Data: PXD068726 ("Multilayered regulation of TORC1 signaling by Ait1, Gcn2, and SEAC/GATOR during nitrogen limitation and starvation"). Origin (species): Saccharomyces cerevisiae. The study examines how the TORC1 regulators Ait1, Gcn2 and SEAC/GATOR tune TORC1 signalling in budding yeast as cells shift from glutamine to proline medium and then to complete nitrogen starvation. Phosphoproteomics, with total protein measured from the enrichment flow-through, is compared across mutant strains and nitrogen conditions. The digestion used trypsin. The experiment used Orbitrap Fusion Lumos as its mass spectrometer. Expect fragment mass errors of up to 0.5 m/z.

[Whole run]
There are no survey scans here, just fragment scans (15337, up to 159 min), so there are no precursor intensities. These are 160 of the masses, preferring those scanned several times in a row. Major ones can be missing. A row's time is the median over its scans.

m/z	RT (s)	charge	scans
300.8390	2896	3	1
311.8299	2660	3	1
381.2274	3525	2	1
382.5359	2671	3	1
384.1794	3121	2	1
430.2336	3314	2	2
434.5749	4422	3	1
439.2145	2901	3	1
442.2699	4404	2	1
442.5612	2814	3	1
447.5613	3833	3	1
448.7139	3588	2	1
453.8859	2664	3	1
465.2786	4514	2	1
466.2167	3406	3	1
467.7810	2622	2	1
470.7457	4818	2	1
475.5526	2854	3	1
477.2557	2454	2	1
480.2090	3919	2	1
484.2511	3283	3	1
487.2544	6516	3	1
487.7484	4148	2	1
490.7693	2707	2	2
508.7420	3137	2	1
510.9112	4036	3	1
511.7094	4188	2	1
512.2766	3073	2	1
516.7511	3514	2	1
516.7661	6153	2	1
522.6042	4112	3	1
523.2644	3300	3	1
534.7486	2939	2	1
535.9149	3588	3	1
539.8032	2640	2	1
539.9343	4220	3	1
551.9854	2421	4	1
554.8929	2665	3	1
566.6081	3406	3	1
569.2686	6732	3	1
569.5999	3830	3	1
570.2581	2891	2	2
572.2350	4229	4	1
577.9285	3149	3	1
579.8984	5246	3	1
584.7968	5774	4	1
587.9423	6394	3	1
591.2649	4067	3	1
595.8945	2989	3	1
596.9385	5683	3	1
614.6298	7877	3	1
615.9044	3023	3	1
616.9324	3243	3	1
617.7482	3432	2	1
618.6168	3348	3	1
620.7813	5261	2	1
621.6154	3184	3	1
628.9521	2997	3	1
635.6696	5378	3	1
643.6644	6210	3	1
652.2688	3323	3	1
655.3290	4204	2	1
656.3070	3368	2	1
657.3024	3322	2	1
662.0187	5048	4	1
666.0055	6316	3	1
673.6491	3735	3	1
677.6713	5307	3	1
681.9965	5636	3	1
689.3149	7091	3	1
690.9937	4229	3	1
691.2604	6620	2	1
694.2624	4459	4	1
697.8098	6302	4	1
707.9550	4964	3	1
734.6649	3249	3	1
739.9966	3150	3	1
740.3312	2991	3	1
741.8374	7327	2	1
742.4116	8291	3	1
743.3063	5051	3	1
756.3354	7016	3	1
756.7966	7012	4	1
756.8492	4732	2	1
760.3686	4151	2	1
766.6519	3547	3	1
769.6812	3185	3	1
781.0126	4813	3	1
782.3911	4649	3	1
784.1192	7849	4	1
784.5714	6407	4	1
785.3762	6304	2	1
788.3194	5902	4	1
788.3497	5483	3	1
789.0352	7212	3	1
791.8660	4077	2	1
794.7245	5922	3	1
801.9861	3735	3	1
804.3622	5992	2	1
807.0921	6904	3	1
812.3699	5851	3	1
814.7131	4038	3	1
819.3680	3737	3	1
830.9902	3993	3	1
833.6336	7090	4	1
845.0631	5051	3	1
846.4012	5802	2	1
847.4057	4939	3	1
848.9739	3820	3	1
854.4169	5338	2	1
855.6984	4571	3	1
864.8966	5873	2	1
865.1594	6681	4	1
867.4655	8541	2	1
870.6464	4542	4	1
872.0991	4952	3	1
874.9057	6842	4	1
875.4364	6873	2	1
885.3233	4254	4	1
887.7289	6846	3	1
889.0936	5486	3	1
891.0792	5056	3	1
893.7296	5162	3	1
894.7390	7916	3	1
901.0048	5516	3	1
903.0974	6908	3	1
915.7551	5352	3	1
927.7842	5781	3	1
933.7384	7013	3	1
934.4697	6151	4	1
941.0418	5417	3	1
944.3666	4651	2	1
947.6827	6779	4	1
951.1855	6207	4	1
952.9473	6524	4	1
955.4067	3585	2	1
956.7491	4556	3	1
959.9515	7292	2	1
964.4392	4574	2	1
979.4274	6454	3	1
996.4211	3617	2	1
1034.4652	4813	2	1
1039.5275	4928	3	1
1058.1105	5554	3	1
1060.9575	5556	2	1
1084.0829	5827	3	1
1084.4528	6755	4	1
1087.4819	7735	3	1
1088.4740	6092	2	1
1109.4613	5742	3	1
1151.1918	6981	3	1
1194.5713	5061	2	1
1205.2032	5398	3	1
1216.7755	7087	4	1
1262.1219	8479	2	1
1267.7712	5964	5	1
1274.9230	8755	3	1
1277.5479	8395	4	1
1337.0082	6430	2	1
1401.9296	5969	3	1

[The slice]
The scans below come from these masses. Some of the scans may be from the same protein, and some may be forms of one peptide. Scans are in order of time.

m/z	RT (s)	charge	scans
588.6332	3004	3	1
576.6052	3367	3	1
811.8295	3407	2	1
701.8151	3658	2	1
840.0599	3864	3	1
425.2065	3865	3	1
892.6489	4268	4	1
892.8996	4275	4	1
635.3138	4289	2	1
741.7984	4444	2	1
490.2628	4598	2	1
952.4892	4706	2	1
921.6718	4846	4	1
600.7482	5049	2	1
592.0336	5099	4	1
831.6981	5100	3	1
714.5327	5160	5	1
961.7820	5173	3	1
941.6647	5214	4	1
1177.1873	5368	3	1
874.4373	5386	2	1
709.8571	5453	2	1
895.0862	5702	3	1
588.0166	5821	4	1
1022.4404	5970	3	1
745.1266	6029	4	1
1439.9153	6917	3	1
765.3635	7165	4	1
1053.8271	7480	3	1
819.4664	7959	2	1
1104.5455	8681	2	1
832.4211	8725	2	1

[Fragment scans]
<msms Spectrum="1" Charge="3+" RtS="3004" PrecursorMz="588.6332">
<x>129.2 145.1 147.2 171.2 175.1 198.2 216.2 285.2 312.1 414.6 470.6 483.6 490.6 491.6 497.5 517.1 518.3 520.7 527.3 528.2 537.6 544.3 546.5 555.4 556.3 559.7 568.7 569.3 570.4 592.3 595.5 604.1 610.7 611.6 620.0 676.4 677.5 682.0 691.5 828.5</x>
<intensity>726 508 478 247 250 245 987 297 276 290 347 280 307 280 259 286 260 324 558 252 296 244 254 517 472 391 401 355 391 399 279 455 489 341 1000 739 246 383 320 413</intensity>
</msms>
Ion assignments: 216.2 (b3) | 129.2 (y1-H2O) | 527.3 (y10 2+) | 145.1 (b2) | 147.2 (y1) | 828.5 (y8) | 592.3 (y6) | 559.7 (y16 3+) | 682.0 (y12 2+) | 691.5 (y7) | 285.2 (b4-H2O) | 537.6 (b10 2+ or b11-H3PO4 2+) | 517.1 (y14 3+) | 198.2 (b3-H2O)
First choice: SGASVKT(ph)PQHVTGSVTK
Match probability: 95%

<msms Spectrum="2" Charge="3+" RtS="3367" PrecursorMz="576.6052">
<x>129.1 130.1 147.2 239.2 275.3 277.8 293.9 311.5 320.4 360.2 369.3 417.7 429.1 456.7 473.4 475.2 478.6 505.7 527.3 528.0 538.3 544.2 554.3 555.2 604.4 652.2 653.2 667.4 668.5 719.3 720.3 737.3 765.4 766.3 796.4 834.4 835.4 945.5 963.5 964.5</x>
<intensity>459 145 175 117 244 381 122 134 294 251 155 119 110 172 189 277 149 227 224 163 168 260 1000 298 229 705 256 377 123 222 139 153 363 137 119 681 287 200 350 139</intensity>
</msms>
Ion assignments: 554.3 (b5-H3PO4) | 652.2 (b5) | 834.4 (y7) | 277.8 (b5-H3PO4 2+) | 667.4 (b6-H3PO4) | 765.4 (b6) | 963.5 (y8) | 555.2 (b5-H3PO4 isotope) | 835.4 (y7 isotope) | 475.2 (y4) | 544.2 (precursor-H3PO4 3+) | 653.2 (b5 isotope) | 360.2 (y6 2+) | 275.3 (y2) | 604.4 (y5) | 719.3 (y6) | 945.5 (y8-H2O) | 473.4 (y8-H2O 2+) | 147.2 (y1) | 528.0 (b13 3+) | 964.5 (y8 isotope) | 766.3 (b6 isotope) | 668.5 (b6-H3PO4 isotope) | 796.4 (b7-H3PO4) | 417.7 (y7 2+) | 239.2 (b2-NH3)
First choice: VRNS(ph)DLEDDESLKK
Match probability: 99%

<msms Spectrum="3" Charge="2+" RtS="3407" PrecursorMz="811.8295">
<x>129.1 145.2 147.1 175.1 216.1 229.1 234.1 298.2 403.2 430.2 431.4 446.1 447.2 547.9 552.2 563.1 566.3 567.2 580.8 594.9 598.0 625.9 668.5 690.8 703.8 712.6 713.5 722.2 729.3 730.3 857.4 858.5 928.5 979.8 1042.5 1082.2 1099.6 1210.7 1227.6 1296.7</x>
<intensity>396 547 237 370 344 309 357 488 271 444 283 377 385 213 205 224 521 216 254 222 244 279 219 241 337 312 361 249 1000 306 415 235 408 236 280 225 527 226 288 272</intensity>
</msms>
Ion assignments: 729.3 (y5) | 1099.6 (y9) | 566.3 (y4) | 298.2 (b3-H3PO4) | 857.4 (y6) | 928.5 (y7) | 175.1 (y1) | 229.1 (b2) | 730.3 (y5 isotope) | 1227.6 (y10) | 1042.5 (y8) | 1296.7 (y11-H3PO4) | 403.2 (y3) | 858.5 (y6 isotope) | 563.1 (b5-H2O) | 567.2 (y4 isotope)
First choice: NNS(ph)QGNAQYYNNR
Match probability: 99%

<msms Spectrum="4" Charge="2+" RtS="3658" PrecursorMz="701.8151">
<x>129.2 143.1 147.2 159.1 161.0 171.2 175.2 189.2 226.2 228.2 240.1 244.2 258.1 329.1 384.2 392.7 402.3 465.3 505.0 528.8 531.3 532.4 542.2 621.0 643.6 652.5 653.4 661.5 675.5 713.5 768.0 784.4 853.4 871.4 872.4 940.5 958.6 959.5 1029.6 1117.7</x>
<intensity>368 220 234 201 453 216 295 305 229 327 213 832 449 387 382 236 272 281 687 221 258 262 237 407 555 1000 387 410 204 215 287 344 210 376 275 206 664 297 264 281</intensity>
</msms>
Ion assignments: 652.5 (precursor-H3PO4 2+) | 244.2 (y2) | 958.6 (y10-H3PO4) | 161.0 (a2) | 258.1 (b3-H2O) | 661.5 (b8-H3PO4) | 329.1 (b4-H2O) | 871.4 (y9-H3PO4) | 129.2 (y1-H2O) | 784.4 (y8-H3PO4) | 189.2 (b2) | 959.5 (y10-H3PO4 isotope) | 402.3 (y4) | 1029.6 (y11-H3PO4) | 531.3 (y5) | 392.7 (y8-H3PO4 2+) | 147.2 (y1) | 226.2 (y2-H2O) | 528.8 (y10 2+) | 171.2 (b2-H2O) | 713.5 (y7-H3PO4)
First choice: TSSASSAS(ph)LEGTPK
Match probability: 85%
Could also be: TSSASSASLEGT(ph)PK (confidence 10%)

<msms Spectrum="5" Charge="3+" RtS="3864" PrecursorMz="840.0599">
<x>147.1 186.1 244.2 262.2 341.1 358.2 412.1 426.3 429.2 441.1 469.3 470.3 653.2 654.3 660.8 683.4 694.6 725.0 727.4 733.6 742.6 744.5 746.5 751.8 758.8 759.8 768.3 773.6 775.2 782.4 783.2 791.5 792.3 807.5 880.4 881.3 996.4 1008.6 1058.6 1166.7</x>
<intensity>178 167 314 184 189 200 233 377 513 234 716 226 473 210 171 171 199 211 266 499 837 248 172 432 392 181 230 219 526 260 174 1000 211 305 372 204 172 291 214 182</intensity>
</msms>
Ion assignments: 469.3 (y4) | 775.2 (b16-H2O 2+) | 429.2 (b4) | 880.4 (y8) | 244.2 (b2) | 807.5 (precursor-H3PO4 3+) | 1008.6 (y10) | 412.1 (b4-NH3) | 470.3 (y4 isotope) | 881.3 (y8 isotope) | 358.2 (b3) | 341.1 (b3-NH3) | 147.1 (y1) | 996.4 (y20 2+ or y21-H3PO4 2+)
First choice: NENAVSTDTST(ph)PAAAGAPEGKPPQK
Match probability: 55%
Could also be: NENAVSTDTS(ph)TPAAAGAPEGKPPQK (confidence 15%); NENAVS(ph)TDTSTPAAAGAPEGKPPQK (confidence 5%)

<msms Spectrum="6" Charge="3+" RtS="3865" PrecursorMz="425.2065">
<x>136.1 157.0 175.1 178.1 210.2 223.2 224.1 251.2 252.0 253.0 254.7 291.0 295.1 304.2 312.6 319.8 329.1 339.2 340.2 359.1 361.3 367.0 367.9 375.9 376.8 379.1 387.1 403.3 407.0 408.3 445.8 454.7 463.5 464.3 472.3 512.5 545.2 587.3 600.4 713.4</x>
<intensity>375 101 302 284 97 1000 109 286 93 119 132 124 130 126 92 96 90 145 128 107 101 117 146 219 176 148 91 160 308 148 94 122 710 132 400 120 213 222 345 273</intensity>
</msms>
Ion assignments: 223.2 (a2) | 463.5 (y8-H3PO4 2+) | 472.3 (y4-H2O) | 136.1 (imm Y) | 175.1 (y1) | 251.2 (b2) | 587.3 (y5) | 403.3 (y3) | 295.1 (b5-H3PO4 2+) | 304.2 (y2) | 512.5 (y8 2+) | 387.1 (b7-H3PO4 2+)
First choice: SYLRS(ph)PSVER
Match probability: 95%

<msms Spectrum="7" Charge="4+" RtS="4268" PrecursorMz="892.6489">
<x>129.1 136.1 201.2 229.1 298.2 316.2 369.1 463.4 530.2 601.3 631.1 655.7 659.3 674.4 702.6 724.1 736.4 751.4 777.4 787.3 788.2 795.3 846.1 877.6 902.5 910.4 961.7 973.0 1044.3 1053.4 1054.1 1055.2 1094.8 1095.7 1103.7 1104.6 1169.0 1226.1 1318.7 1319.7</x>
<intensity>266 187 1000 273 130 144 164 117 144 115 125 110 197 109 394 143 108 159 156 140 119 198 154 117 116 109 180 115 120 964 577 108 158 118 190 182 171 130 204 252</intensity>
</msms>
Ion assignments: 201.2 (a2) | 1053.4 (y19 2+) | 702.6 (y19 3+) | 229.1 (b2) | 129.1 (y1-H2O) | 1318.7 (y12) | 369.1 (b4-H2O) | 1094.8 (y20-H3PO4 2+) | 846.1 (y15 2+) | 316.2 (b3) | 724.1 (y13 2+) | 298.2 (b3-H2O) | 877.6 (y8) | 910.4 (y16 2+)
First choice: DISANTTTSFDET(ph)PSTEDEKPKSEGAEEESKK
Match probability: 25%
Could also be: DISANTTTS(ph)FDETPSTEDEKPKSEGAEEESKK (confidence 20%); DISANTT(ph)TSFDETPSTEDEKPKSEGAEEESKK (confidence 15%); DISANTTT(ph)SFDETPSTEDEKPKSEGAEEESKK (confidence 10%)

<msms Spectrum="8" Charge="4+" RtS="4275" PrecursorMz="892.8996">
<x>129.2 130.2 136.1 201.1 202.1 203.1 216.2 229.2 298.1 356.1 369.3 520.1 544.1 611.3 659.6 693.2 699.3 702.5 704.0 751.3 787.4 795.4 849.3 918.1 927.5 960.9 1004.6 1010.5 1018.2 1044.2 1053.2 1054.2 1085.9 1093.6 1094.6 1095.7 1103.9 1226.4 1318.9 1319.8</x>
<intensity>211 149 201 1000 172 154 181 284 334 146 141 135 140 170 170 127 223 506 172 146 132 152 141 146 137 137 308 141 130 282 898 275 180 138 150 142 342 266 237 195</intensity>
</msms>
Ion assignments: 201.1 (a2) | 1053.2 (y19 2+) | 702.5 (y19 3+) | 298.1 (b3-H2O) | 1004.6 (y18 2+) | 229.2 (b2) | 1044.2 (y19-H2O 2+) | 1318.9 (y12) | 129.2 (y1-H2O) | 1319.8 (y12 isotope) | 611.3 (y11 2+) | 1094.6 (y20-H3PO4 2+) | 369.3 (b4-H2O) | 1010.5 (a10) | 1093.6 (y10) | 960.9 (y17 2+) | 787.4 (b8-NH3)
First choice: DISANTTTSFDET(ph)PSTEDEKPKSEGAEEESKK with an M+1 precursor
Match probability: 30%
Could also be: DIS(ph)ANTTTSFDETPSTEDEKPKSEGAEEESKK with an M+1 precursor (confidence 20%); DISANTTTS(ph)FDETPSTEDEKPKSEGAEEESKK with an M+1 precursor (confidence 15%); DISANTT(ph)TSFDETPSTEDEKPKSEGAEEESKK with an M+1 precursor (confidence 10%)

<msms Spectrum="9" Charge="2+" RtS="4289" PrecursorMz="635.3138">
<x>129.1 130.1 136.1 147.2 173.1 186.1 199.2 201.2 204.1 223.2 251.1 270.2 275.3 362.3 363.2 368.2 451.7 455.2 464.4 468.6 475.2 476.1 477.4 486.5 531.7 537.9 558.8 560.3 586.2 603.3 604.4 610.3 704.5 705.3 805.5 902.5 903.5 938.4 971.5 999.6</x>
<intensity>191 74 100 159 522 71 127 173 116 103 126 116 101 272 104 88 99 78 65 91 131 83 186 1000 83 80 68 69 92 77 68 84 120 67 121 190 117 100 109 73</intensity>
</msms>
Ion assignments: 486.5 (y10-H3PO4 2+) | 173.1 (a2) | 362.3 (y4) | 129.1 (y1-H2O) | 902.5 (y9) | 201.2 (b2) | 147.2 (y1) | 475.2 (y5) | 805.5 (y8) | 704.5 (y7) | 903.5 (y9 isotope) | 270.2 (b3-H3PO4) | 204.1 (y2) | 971.5 (y10-H3PO4) | 275.3 (y3) | 368.2 (b3) | 603.3 (y6) | 186.1 (y2-H2O) | 705.3 (y7 isotope)
First choice: TVS(ph)PTTQISAGK
Match probability: 99%

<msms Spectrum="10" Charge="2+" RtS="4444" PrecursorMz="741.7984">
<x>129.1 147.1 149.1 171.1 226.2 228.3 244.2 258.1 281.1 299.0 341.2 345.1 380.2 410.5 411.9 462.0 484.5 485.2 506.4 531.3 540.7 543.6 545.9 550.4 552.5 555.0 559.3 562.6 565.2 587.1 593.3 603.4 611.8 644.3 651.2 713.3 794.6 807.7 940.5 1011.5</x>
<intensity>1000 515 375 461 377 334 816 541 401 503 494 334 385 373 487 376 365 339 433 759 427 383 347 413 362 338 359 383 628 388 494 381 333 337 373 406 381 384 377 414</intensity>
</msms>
Ion assignments: 129.1 (y1-H2O) | 244.2 (y2) | 531.3 (y5) | 258.1 (b3-H2O) | 147.1 (y1) | 171.1 (b2-H2O) | 713.3 (y7-H3PO4) | 226.2 (y2-H2O) | 485.2 (y9 2+) | 644.3 (y6) | 345.1 (y3)
First choice: TSSAS(ph)SAS(ph)LEGTPK
Match probability: 45%
Could also be: TSSAS(ph)S(ph)ASLEGTPK (confidence 20%); TS(ph)SASSAS(ph)LEGTPK (confidence 5%); TSSASS(ph)AS(ph)LEGTPK (confidence 5%)

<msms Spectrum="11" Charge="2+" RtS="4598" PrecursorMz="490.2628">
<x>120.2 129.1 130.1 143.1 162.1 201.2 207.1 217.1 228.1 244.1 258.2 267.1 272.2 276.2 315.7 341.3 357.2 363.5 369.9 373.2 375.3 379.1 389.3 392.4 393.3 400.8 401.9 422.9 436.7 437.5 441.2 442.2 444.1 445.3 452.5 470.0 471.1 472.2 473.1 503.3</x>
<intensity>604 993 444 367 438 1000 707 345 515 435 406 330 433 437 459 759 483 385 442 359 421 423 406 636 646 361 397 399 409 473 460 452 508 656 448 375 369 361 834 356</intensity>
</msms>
Ion assignments: 207.1 (a2) | 276.2 (y2) | 389.3 (y3) | 503.3 (y4)
First choice: FSEINIEK
Match probability: 30%

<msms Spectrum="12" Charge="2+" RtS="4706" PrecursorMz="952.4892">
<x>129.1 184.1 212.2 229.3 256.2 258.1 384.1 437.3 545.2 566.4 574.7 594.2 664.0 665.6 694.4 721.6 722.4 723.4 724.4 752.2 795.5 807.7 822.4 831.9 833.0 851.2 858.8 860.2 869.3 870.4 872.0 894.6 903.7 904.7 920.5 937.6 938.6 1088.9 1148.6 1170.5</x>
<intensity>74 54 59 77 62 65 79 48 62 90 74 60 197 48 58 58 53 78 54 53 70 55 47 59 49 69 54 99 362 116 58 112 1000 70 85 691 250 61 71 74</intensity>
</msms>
Ion assignments: 903.7 (precursor-H3PO4 2+) | 937.6 (b8) | 869.3 (y8-H3PO4) | 938.6 (b8 isotope) | 566.4 (a5) | 920.5 (b8-NH3) | 384.1 (b3) | 723.4 (b6) | 1148.6 (b10) | 258.1 (y2-H2O) | 545.2 (y5-H3PO4) | 256.2 (b2) | 594.2 (b5) | 822.4 (b7)
First choice: RVKPIEVDPNLS(ph)EAEK
Match probability: 99%

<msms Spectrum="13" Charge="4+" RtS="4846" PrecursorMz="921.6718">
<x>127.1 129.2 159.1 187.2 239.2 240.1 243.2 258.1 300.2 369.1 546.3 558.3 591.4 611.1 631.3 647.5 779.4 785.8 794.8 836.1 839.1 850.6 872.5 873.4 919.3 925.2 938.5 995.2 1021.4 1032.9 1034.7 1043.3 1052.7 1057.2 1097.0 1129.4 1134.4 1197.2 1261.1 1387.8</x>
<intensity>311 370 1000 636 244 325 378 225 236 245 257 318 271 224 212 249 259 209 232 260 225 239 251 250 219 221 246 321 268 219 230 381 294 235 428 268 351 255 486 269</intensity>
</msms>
Ion assignments: 159.1 (a2) | 187.2 (b2) | 1097.0 (b19 2+) | 1043.3 (y17 2+) | 129.2 (y1-H2O) | 1134.4 (y9) | 558.3 (b5) | 1129.4 (b10) | 546.3 (y4) | 647.5 (y5) | 300.2 (b3) | 794.8 (y13 2+) | 258.1 (y2-H2O) | 925.2 (y23 3+)
First choice: SVLEEQKPSMELINDKSS(ph)PENNNDEETNREK
Match probability: 65%
Could also be: SVLEEQKPSMELINDKS(ph)SPENNNDEETNREK (confidence 20%)

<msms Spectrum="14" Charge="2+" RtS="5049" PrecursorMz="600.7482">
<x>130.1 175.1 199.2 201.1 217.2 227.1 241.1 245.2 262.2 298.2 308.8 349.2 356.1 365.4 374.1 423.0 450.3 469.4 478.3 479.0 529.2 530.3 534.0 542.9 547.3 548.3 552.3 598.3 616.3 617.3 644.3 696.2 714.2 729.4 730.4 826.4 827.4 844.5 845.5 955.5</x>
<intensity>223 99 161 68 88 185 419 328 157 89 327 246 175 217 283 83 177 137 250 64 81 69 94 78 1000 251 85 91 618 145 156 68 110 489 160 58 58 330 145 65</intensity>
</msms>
Ion assignments: 547.3 (y5) | 616.3 (y6-H3PO4) | 729.4 (y7-H3PO4) | 241.1 (b2-H2O) | 844.5 (y8-H3PO4) | 245.2 (y2-NH3) | 308.8 (y6-H3PO4 2+) | 374.1 (b3) | 548.3 (y5 isotope) | 349.2 (y3) | 130.1 (b1) | 365.4 (y7-H3PO4 2+) | 450.3 (y4) | 356.1 (b3-H2O) | 730.4 (y7-H3PO4 isotope) | 262.2 (y2) | 845.5 (y8-H3PO4 isotope) | 617.3 (y6-H3PO4 isotope) | 469.4 (b4-H2O) | 714.2 (y6) | 175.1 (y1) | 529.2 (y5-H2O) | 696.2 (y6-H2O)
First choice: (ac)-SEDLS(ph)PTSSR
Match probability: 99%

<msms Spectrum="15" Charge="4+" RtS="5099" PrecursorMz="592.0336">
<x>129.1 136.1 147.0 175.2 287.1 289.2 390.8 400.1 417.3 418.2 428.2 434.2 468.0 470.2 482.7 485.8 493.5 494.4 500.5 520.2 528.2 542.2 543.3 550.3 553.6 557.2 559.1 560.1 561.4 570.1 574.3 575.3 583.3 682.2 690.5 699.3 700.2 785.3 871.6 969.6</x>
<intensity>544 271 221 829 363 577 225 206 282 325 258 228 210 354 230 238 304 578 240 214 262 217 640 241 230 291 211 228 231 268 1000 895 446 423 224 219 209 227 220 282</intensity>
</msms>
Ion assignments: 574.3 (b10-H2O 2+) | 494.4 (y4) | 289.2 (y5-H3PO4 2+) | 129.1 (y1-H2O) | 583.3 (b10 2+) | 287.1 (a3) | 493.5 (y12 3+) | 417.3 (y7 2+) | 136.1 (imm Y) | 528.2 (b5-NH3) | 428.2 (b4-H2O) | 690.5 (y12-H3PO4 2+) | 147.0 (y1) | 871.6 (b8-NH3) | 468.0 (y8 2+)
First choice: VKSMVDDIYNHETAST(ph)PHIK
Match probability: 55%
Could also be: VKSMVDDIYNHET(ph)ASTPHIK (confidence 15%); VKS(ph)MVDDIYNHETASTPHIK (confidence 10%); VKSMVDDIYNHETAS(ph)TPHIK (confidence 5%)

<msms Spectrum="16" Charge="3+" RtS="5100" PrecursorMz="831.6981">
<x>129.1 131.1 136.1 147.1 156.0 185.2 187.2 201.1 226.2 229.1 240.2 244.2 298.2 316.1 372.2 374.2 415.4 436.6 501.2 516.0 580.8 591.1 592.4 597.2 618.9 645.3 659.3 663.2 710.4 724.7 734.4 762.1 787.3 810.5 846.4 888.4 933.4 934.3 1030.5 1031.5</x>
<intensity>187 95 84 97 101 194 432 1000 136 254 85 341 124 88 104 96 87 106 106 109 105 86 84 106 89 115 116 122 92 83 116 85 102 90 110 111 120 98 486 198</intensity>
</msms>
Ion assignments: 201.1 (a2) | 1030.5 (y9) | 244.2 (y2) | 229.1 (b2) | 1031.5 (y9 isotope) | 129.1 (y1-H2O) | 226.2 (y2-H2O) | 298.2 (b3-H2O) | 933.4 (y8) | 846.4 (y7) | 516.0 (y9 2+) | 501.2 (b5 or y4) | 372.2 (y3) | 787.3 (b8-NH3) | 147.1 (y1) | 316.1 (b3)
First choice: DISANTTTSFDET(ph)PSTEDEKPK
Match probability: 30%
Could also be: DISANTTTS(ph)FDETPSTEDEKPK (confidence 20%); DISANT(ph)TTSFDETPSTEDEKPK (confidence 10%); DISANTT(ph)TSFDETPSTEDEKPK (confidence 10%)

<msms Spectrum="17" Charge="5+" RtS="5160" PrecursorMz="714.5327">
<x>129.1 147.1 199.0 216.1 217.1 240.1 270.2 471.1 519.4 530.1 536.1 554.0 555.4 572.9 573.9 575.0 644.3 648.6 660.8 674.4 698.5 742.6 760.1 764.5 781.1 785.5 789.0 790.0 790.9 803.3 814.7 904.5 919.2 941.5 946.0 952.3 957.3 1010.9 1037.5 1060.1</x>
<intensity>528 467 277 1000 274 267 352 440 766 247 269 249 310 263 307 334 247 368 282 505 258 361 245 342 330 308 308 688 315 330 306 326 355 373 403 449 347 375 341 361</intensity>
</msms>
Ion assignments: 216.1 (b2) | 519.4 (y9 2+) | 129.1 (y1-H2O) | 147.1 (y1) | 957.3 (y16 2+) | 1037.5 (y9) | 803.3 (y7) | 199.0 (b2-NH3) | 698.5 (y12 2+)
First choice: TNVTSVLDDRSEHLSS(ph)HDVDNEPHDNSINIK with an M+1 precursor
Match probability: 25%
Could also be: TNVTS(ph)VLDDRSEHLSSHDVDNEPHDNSINIK with an M+1 precursor (confidence 20%); TNVTSVLDDRSEHLS(ph)SHDVDNEPHDNSINIK with an M+1 precursor (confidence 20%); TNVT(ph)SVLDDRSEHLSSHDVDNEPHDNSINIK with an M+1 precursor (confidence 15%)

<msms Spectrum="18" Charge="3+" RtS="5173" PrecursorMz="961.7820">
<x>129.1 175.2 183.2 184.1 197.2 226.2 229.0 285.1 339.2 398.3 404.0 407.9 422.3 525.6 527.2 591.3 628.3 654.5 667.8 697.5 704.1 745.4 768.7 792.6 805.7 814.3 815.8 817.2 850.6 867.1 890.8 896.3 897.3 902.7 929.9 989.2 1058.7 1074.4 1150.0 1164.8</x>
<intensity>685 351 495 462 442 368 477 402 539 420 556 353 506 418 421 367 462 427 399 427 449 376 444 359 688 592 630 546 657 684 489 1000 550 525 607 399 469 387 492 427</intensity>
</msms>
Ion assignments: 129.1 (y1-H2O) | 850.6 (y8) | 929.9 (y17 2+) | 339.2 (b3) | 422.3 (y4) | 1058.7 (y20 2+) | 197.2 (a2) | 654.5 (b6)
First choice: (pyro)-QINSNNNSGININNNTSHNSNINMGSK
Match probability: 60%

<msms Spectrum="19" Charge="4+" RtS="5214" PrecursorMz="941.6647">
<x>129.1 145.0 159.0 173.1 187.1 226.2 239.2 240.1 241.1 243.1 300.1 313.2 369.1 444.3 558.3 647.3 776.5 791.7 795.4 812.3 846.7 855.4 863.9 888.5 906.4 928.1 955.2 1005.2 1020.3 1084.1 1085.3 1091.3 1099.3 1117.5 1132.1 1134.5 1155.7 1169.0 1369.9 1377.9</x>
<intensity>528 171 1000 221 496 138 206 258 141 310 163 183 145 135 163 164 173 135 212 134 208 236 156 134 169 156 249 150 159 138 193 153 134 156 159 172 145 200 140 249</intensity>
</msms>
Ion assignments: 159.0 (a2) | 129.1 (y1-H2O) | 187.1 (b2) | 776.5 (y6) | 1134.5 (y9) | 647.3 (y5) | 558.3 (b5) | 300.1 (b3) | 1117.5 (y9-NH3) | 1005.2 (b17 2+) | 1155.7 (y28 3+) | 888.5 (y7-NH3)
First choice: SVLEEQKPSMELINDKS(ph)S(ph)PENNNDEETNREK
Match probability: 55%
Could also be: SVLEEQKPS(ph)MELINDKSS(ph)PENNNDEETNREK (confidence 25%); SVLEEQKPS(ph)MELINDKS(ph)SPENNNDEETNREK (confidence 5%)

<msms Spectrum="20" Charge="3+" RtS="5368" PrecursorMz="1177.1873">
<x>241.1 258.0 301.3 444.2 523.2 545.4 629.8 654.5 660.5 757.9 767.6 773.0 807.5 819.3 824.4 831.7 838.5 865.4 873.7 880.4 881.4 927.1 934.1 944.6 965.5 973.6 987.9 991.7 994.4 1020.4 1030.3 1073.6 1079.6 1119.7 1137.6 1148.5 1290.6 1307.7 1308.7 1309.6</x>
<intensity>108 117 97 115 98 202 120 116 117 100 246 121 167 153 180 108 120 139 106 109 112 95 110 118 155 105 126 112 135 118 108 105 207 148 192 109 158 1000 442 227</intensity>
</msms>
Ion assignments: 1307.7 (y13) | 1308.7 (y13 isotope) | 1079.6 (y11) | 1137.6 (b10-H3PO4) | 807.5 (y8) | 1290.6 (y13-NH3) | 965.5 (y10) | 654.5 (y13 2+) | 991.7 (y19 2+) | 880.4 (b7) | 301.3 (b2) | 927.1 (b25 3+)
First choice: HYEEAHISTS(ph)PNTTNMSQIPMNSAGNTSSSVR with an M+1 precursor
Match probability: 45%
Could also be: HYEEAHIS(ph)TSPNTTNMSQIPMNSAGNTSSSVR with an M+1 precursor (confidence 15%); HYEEAHIST(ph)SPNTTNMSQIPMNSAGNTSSSVR with an M+1 precursor (confidence 10%); HYEEAHISTSPNTTNMS(ph)QIPMNSAGNTSSSVR with an M+1 precursor (confidence 10%)

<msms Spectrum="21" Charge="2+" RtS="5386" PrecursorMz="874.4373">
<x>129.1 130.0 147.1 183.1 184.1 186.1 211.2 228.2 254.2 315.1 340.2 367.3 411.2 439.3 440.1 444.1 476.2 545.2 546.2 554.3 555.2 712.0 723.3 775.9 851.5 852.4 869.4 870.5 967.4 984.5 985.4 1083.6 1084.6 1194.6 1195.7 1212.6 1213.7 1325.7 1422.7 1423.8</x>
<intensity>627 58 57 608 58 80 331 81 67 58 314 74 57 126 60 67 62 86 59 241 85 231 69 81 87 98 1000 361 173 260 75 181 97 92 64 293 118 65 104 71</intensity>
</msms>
Ion assignments: 869.4 (y8-H3PO4) | 129.1 (y1-H2O) | 211.2 (b2-NH3) | 1212.6 (y11-H3PO4) | 984.5 (y9-H3PO4) | 712.0 (y13-H3PO4 2+) | 1083.6 (y10-H3PO4) | 967.4 (y8) | 1213.7 (y11-H3PO4 isotope) | 1422.7 (y13-H3PO4) | 852.4 (y7-H2O) | 1084.6 (y10-H3PO4 isotope) | 545.2 (y5-H3PO4) | 228.2 (b2) | 775.9 (y14-H3PO4 2+) | 985.4 (y9-H3PO4 isotope) | 1325.7 (y12-H3PO4) | 476.2 (y4) | 147.1 (y1)
First choice: VKPIEVDPNLS(ph)EAEK
Match probability: 99%

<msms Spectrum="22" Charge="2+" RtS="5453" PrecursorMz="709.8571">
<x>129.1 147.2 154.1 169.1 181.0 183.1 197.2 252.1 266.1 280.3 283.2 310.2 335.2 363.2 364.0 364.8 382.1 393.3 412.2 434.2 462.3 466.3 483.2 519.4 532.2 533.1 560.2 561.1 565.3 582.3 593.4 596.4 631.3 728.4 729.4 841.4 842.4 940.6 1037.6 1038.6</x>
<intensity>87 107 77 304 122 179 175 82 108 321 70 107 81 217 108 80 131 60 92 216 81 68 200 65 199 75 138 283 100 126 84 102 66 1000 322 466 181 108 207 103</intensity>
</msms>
Ion assignments: 728.4 (y7) | 841.4 (y8) | 729.4 (y7 isotope) | 1037.6 (y10) | 842.4 (y8 isotope) | 183.1 (b2-H2O) | 560.2 (b5-H2O or y5) | 382.1 (b3) | 940.6 (y9) | 147.2 (y1) | 1038.6 (y10 isotope) | 596.4 (y12-H3PO4 2+) | 412.2 (y8-H2O 2+) | 129.1 (y1-H2O) | 593.4 (b6-H3PO4) | 631.3 (y6) | 519.4 (y10 2+)
First choice: EAT(ph)PVLPANEAVK
Match probability: 99%

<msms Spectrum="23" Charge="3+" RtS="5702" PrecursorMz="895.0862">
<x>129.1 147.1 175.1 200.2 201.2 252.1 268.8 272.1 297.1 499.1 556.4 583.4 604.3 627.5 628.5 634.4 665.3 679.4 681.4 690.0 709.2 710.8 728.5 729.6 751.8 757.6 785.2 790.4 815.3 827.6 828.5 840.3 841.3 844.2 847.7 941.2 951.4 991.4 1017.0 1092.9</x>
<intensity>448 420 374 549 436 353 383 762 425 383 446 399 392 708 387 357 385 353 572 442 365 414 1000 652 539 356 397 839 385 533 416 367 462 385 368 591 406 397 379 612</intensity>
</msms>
Ion assignments: 728.5 (y8) | 627.5 (y7) | 200.2 (a2) | 827.6 (y9) | 556.4 (y6) | 951.4 (y19 2+) | 628.5 (y7 isotope) | 175.1 (y1)
First choice: NIS(ph)PDSSLSHNASSNTYVTAAAAAPR with an M+1 precursor
Match probability: 55%
Could also be: NISPDSSLSHNASS(ph)NTYVTAAAAAPR with an M+1 precursor (confidence 5%); NISPDSSLSHNAS(ph)SNTYVTAAAAAPR with an M+1 precursor (confidence 5%); NISPDS(ph)SLSHNASSNTYVTAAAAAPR with an M+1 precursor (confidence 5%)

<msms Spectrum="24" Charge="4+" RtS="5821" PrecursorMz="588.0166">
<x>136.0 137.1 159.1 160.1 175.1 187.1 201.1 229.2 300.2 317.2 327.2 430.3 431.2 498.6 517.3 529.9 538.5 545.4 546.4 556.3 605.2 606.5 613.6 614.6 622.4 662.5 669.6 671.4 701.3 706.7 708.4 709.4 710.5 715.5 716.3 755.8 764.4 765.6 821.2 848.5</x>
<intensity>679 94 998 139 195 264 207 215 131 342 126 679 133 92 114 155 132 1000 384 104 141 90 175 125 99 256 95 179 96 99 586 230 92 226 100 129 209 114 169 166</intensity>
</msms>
Ion assignments: 545.4 (y5) | 159.1 (a2) | 136.0 (imm Y) | 430.3 (y4) | 708.4 (y6) | 546.4 (y5 isotope) | 317.2 (y3) | 187.1 (b2) | 709.4 (y6 isotope) | 715.5 (b13-H3PO4 2+) | 229.2 (y2-NH3) | 764.4 (b13 2+) | 175.1 (y1) | 821.2 (b14 2+) | 431.2 (y4 isotope) | 300.2 (y3-NH3)
First choice: SVESDLHEHS(ph)PDNLYDLAAR with an M+1 precursor
Match probability: 65%
Could also be: SVES(ph)DLHEHSPDNLYDLAAR with an M+1 precursor (confidence 20%)

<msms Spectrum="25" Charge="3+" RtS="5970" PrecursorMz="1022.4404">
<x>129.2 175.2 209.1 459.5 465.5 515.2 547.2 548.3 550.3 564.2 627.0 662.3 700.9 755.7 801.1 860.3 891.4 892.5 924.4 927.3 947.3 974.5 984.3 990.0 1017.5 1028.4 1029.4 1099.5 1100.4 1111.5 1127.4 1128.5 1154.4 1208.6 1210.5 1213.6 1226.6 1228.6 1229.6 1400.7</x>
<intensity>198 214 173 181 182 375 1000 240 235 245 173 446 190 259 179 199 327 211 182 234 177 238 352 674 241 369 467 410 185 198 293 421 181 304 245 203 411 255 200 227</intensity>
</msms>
Ion assignments: 547.2 (y5) | 990.0 (precursor-H3PO4 3+) | 1029.4 (b9-H3PO4) | 662.3 (y6) | 1128.5 (b10-H3PO4) | 1226.6 (b10) | 1099.5 (y10) | 515.2 (b9-H3PO4 2+ or y9 2+) | 1028.4 (y9) | 984.3 (b18 2+) | 891.4 (y8) | 1127.4 (b9) | 755.7 (b13 2+) | 1228.6 (y11) | 1210.5 (y11-H2O) | 564.2 (b9 2+) | 548.3 (y5 isotope) | 550.3 (y10 2+ or b4-H2O) | 927.3 (b7) | 1400.7 (y13) | 175.2 (y1) | 892.5 (y8 isotope) | 1229.6 (y11 isotope) | 700.9 (y13 2+) | 1100.4 (y10 isotope)
First choice: ERDS(ph)DEDEAVILGGVTAEAHNDN(deam)GNNSR
Match probability: 65%

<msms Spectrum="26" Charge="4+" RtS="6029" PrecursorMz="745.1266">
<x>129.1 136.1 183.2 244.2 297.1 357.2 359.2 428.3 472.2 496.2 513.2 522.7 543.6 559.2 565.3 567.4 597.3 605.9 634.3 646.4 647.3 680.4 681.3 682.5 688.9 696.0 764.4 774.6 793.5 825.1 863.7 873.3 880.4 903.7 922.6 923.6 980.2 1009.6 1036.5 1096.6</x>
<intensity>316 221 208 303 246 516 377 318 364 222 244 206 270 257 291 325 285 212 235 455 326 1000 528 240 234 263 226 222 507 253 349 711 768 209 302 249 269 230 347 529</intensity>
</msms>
Ion assignments: 680.4 (b6) | 873.3 (y15 2+) | 681.3 (b6 isotope) | 357.2 (b3) | 793.5 (b7) | 359.2 (y3) | 1036.5 (b9) | 567.4 (b5) | 428.3 (y4-H3PO4) | 129.1 (y1-H2O) | 565.3 (y5-H3PO4) | 980.2 (y18-H3PO4 2+)
First choice: KIDPIIIQDVPTTGHEDELTVHS(ph)PDK
Match probability: 70%
Could also be: KIDPIIIQDVPTT(ph)GHEDELTVHSPDK (confidence 10%); KIDPIIIQDVPT(ph)TGHEDELTVHSPDK (confidence 10%); KIDPIIIQDVPTTGHEDELT(ph)VHSPDK (confidence 5%)

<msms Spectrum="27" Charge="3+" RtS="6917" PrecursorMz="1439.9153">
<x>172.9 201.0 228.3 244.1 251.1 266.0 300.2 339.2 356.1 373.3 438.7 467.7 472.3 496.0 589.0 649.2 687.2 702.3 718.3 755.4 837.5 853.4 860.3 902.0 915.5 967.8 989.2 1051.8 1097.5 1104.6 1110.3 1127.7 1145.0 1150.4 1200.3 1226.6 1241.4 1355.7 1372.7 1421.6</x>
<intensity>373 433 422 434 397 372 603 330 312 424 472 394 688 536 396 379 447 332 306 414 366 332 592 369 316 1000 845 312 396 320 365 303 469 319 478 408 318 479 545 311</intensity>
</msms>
Ion assignments: 300.2 (b3) | 860.3 (y8) | 1372.7 (y13) | 201.0 (b2) | 755.4 (b7) | 172.9 (a2) | 1104.6 (y10)
First choice: AEVVDKLDEEES(ph)EDS(ph)YEQDYADPEPGNDEGSNENIVK
Match probability: 20%
Could also be: AEVVDKLDEEES(ph)EDSYEQDY(ph)ADPEPGNDEGSNENIVK (confidence 10%); AEVVDKLDEEES(ph)EDSY(ph)EQDYADPEPGNDEGSNENIVK (confidence 10%); AEVVDKLDEEESEDS(ph)Y(ph)EQDYADPEPGNDEGSNENIVK (confidence 10%)

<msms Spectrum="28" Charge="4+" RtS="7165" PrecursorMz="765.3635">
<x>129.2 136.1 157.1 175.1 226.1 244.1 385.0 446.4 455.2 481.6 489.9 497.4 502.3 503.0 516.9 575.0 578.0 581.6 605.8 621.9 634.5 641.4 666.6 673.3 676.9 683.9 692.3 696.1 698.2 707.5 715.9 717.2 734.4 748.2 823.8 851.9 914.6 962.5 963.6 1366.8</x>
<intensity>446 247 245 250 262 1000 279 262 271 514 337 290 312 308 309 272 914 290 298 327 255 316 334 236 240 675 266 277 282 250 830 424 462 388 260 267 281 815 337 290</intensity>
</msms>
Ion assignments: no assignments
First choice: unknown

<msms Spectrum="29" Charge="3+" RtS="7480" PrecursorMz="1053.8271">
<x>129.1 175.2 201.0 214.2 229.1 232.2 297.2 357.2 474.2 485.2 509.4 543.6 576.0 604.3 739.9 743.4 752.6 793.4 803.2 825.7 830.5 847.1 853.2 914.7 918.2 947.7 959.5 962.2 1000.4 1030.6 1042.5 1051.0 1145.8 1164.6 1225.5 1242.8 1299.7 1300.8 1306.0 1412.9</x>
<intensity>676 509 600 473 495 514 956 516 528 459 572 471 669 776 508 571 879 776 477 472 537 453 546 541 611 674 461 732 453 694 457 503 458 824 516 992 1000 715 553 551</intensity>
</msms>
Ion assignments: 1299.7 (y13) | 1242.8 (y12) | 1164.6 (y23 2+) | 604.3 (b6-H3PO4) | 1300.8 (y13 isotope) | 1030.6 (y10) | 918.2 (b8) | 743.4 (y7) | 1412.9 (y14) | 830.5 (y8) | 175.2 (y1) | 1145.8 (y11)
First choice: MTSNT(ph)SESMTTASHSLIGPDLSSPLSTGIR with an M+1 precursor
Match probability: 25%
Could also be: MTS(ph)NTSESMTTASHSLIGPDLSSPLSTGIR with an M+1 precursor (confidence 20%); MT(ph)SNTSESMTTASHSLIGPDLSSPLSTGIR with an M+1 precursor (confidence 15%); MTSNTS(ph)ESMTTASHSLIGPDLSSPLSTGIR with an M+1 precursor (confidence 10%)

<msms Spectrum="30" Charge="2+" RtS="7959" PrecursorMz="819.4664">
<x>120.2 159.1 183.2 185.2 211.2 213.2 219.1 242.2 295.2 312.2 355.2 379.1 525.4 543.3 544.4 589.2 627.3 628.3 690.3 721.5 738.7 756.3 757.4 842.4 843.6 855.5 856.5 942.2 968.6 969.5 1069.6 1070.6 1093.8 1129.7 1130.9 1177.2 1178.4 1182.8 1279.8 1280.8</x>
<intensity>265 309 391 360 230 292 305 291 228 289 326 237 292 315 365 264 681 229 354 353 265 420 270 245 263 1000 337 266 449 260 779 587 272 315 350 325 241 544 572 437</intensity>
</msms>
Ion assignments: 855.5 (b8) | 627.3 (b6-H2O) | 185.2 (a2) | 856.5 (b8 isotope) | 213.2 (b2) | 312.2 (b3) | 120.2 (imm F) | 628.3 (b6-H2O isotope) | 295.2 (b3-NH3)
First choice: VIVFEGIPSKNAHAR
Match probability: 45%

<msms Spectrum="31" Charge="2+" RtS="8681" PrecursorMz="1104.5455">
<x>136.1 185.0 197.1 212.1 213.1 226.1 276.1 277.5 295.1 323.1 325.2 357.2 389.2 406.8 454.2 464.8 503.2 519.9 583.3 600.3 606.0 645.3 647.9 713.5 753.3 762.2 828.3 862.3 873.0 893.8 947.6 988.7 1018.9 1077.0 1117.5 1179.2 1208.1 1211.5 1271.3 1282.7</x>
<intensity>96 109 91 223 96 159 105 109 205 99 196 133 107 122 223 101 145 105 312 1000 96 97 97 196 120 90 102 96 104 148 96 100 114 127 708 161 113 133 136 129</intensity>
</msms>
Ion assignments: 600.3 (y5) | 583.3 (y5-NH3) | 713.5 (y6) | 503.2 (y4) | 1211.5 (y10) | 1282.7 (y11) | 389.2 (y3) | 276.1 (y2) | 828.3 (b8-H3PO4) | 947.6 (y8) | 136.1 (imm Y)
First choice: GYSIS(ph)PQIAYTAYLPNLEK
Match probability: 90%
Could also be: GYS(ph)ISPQIAYTAYLPNLEK (confidence 10%)

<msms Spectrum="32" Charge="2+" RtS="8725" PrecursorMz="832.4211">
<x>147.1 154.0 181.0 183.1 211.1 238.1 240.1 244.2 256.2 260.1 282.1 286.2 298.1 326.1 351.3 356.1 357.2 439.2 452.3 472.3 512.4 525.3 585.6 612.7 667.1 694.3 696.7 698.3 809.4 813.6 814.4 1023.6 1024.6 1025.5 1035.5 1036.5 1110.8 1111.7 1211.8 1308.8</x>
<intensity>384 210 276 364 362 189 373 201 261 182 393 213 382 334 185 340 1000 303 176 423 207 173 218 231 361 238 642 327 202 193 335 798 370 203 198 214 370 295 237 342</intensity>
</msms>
Ion assignments: 357.2 (y3) | 1023.6 (y9) | 696.7 (y13-H3PO4 2+) | 472.3 (y4) | 147.1 (y1) | 1024.6 (y9 isotope) | 1110.8 (y10) | 1308.8 (y12) | 356.1 (b3) | 698.3 (y6) | 1111.7 (y10 isotope) | 1211.8 (y11) | 512.4 (y9 2+) | 813.6 (y7) | 260.1 (y2)
First choice: SST(ph)PTSPIDLIDPIK
Match probability: 60%
Could also be: SS(ph)TPTSPIDLIDPIK (confidence 20%); S(ph)STPTSPIDLIDPIK (confidence 15%)

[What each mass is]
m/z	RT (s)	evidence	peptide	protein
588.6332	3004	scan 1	SGASVKT(ph)PQHVTGSVTK	TIF4632
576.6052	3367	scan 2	VRNS(ph)DLEDDESLKK	ESC1
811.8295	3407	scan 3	NNS(ph)QGNAQYYNNR	TIF4632
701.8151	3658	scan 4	TSSASSAS(ph)LEGTPK (site uncertain)	PIK1
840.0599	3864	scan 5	NENAVSTDTST(ph)PAAAGAPEGKPPQK (uncertain)	PBP1, if the peptide is right
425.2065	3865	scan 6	SYLRS(ph)PSVER	YGR237C
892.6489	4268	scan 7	DISANTTTSFDET(ph)PSTEDEKPKSEGAEEESKK (only a guess)	YPR148C, if the peptide is right
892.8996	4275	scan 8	DISANTTTSFDET(ph)PSTEDEKPKSEGAEEESKK with an M+1 precursor (only a guess)	YPR148C, if the peptide is right
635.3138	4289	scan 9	TVS(ph)PTTQISAGK	PBP1
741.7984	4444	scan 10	TSSAS(ph)SAS(ph)LEGTPK (only a guess)	PIK1, if the peptide is right
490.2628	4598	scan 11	FSEINIEK (only a guess)	MET10, if the peptide is right
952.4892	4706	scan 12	RVKPIEVDPNLS(ph)EAEK	GAP1
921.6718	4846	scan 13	SVLEEQKPSMELINDKSS(ph)PENNNDEETNREK (site uncertain)	ESC1
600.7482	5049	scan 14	(ac)-SEDLS(ph)PTSSR	IGO2
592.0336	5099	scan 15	VKSMVDDIYNHETAST(ph)PHIK (site uncertain)	YGR237C
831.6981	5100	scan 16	DISANTTTSFDET(ph)PSTEDEKPK (only a guess)	YPR148C, if the peptide is right
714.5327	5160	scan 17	TNVTSVLDDRSEHLSS(ph)HDVDNEPHDNSINIK with an M+1 precursor (site uncertain)	ESC1
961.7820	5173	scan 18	(pyro)-QINSNNNSGININNNTSHNSNINMGSK (uncertain)	SFP1, if the peptide is right
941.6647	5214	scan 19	SVLEEQKPSMELINDKS(ph)S(ph)PENNNDEETNREK (site uncertain)	ESC1
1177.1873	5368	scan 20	HYEEAHISTS(ph)PNTTNMSQIPMNSAGNTSSSVR with an M+1 precursor (only a guess)	SFP1, if the peptide is right
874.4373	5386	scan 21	VKPIEVDPNLS(ph)EAEK	GAP1
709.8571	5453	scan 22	EAT(ph)PVLPANEAVK	TIF4632
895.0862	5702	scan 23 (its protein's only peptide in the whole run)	NIS(ph)PDSSLSHNASSNTYVTAAAAAPR with an M+1 precursor (uncertain)	GDS1, if the peptide is right (rests on one peptide)
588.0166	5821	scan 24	SVESDLHEHS(ph)PDNLYDLAAR with an M+1 precursor (site uncertain)	ESC1
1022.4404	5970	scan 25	ERDS(ph)DEDEAVILGGVTAEAHNDN(deam)GNNSR (uncertain)	ESC1, if the peptide is right
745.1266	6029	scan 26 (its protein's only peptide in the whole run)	KIDPIIIQDVPTTGHEDELTVHS(ph)PDK (site uncertain)	CNN1 (rests on one peptide)
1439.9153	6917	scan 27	AEVVDKLDEEES(ph)EDS(ph)YEQDYADPEPGNDEGSNENIVK (only a guess)	ESC1, if the peptide is right
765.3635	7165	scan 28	unassigned	-
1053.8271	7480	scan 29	MTSNT(ph)SESMTTASHSLIGPDLSSPLSTGIR with an M+1 precursor (only a guess)	YGR237C, if the peptide is right
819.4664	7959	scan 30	VIVFEGIPSKNAHAR (only a guess)	RLI1, if the peptide is right
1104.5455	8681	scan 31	GYSIS(ph)PQIAYTAYLPNLEK (site uncertain)	SFP1
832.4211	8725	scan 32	SST(ph)PTSPIDLIDPIK (site uncertain)	PIK1

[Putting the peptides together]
- Scans 1, 3 and 22: 3 peptides of Eukaryotic initiation factor 4F subunit p130 (TIF4632, P39936). These scans cover residues 72-84, 194-206 and 295-311 of its 914 residues.
- Scans 2, 13, 17, 19 and 24: 4 peptides of Silent chromatin protein ESC1 (ESC1, Q03661). These scans cover residues 523-542, 908-921, 1513-1543 and 1574-1604 of its 1658 residues. Scans 25 and 27 may belong here too.
- Scans 4 and 32: 2 peptides of Phosphatidylinositol 4-kinase PIK1 (PIK1, P39104). These scans cover residues 231-245 and 377-390 of its 1066 residues. Scan 10 may belong here too.
- Scans 6 and 15: 2 peptides of Uncharacterized protein YGR237C (YGR237C, P50089). These scans cover residues 113-122 and 665-684 of its 785 residues. Scan 29 may belong here too.
- Scans 12 and 21: 2 peptides of General amino-acid permease GAP1 (GAP1, P19145). These scans cover residues 61-76 of its 602 residues.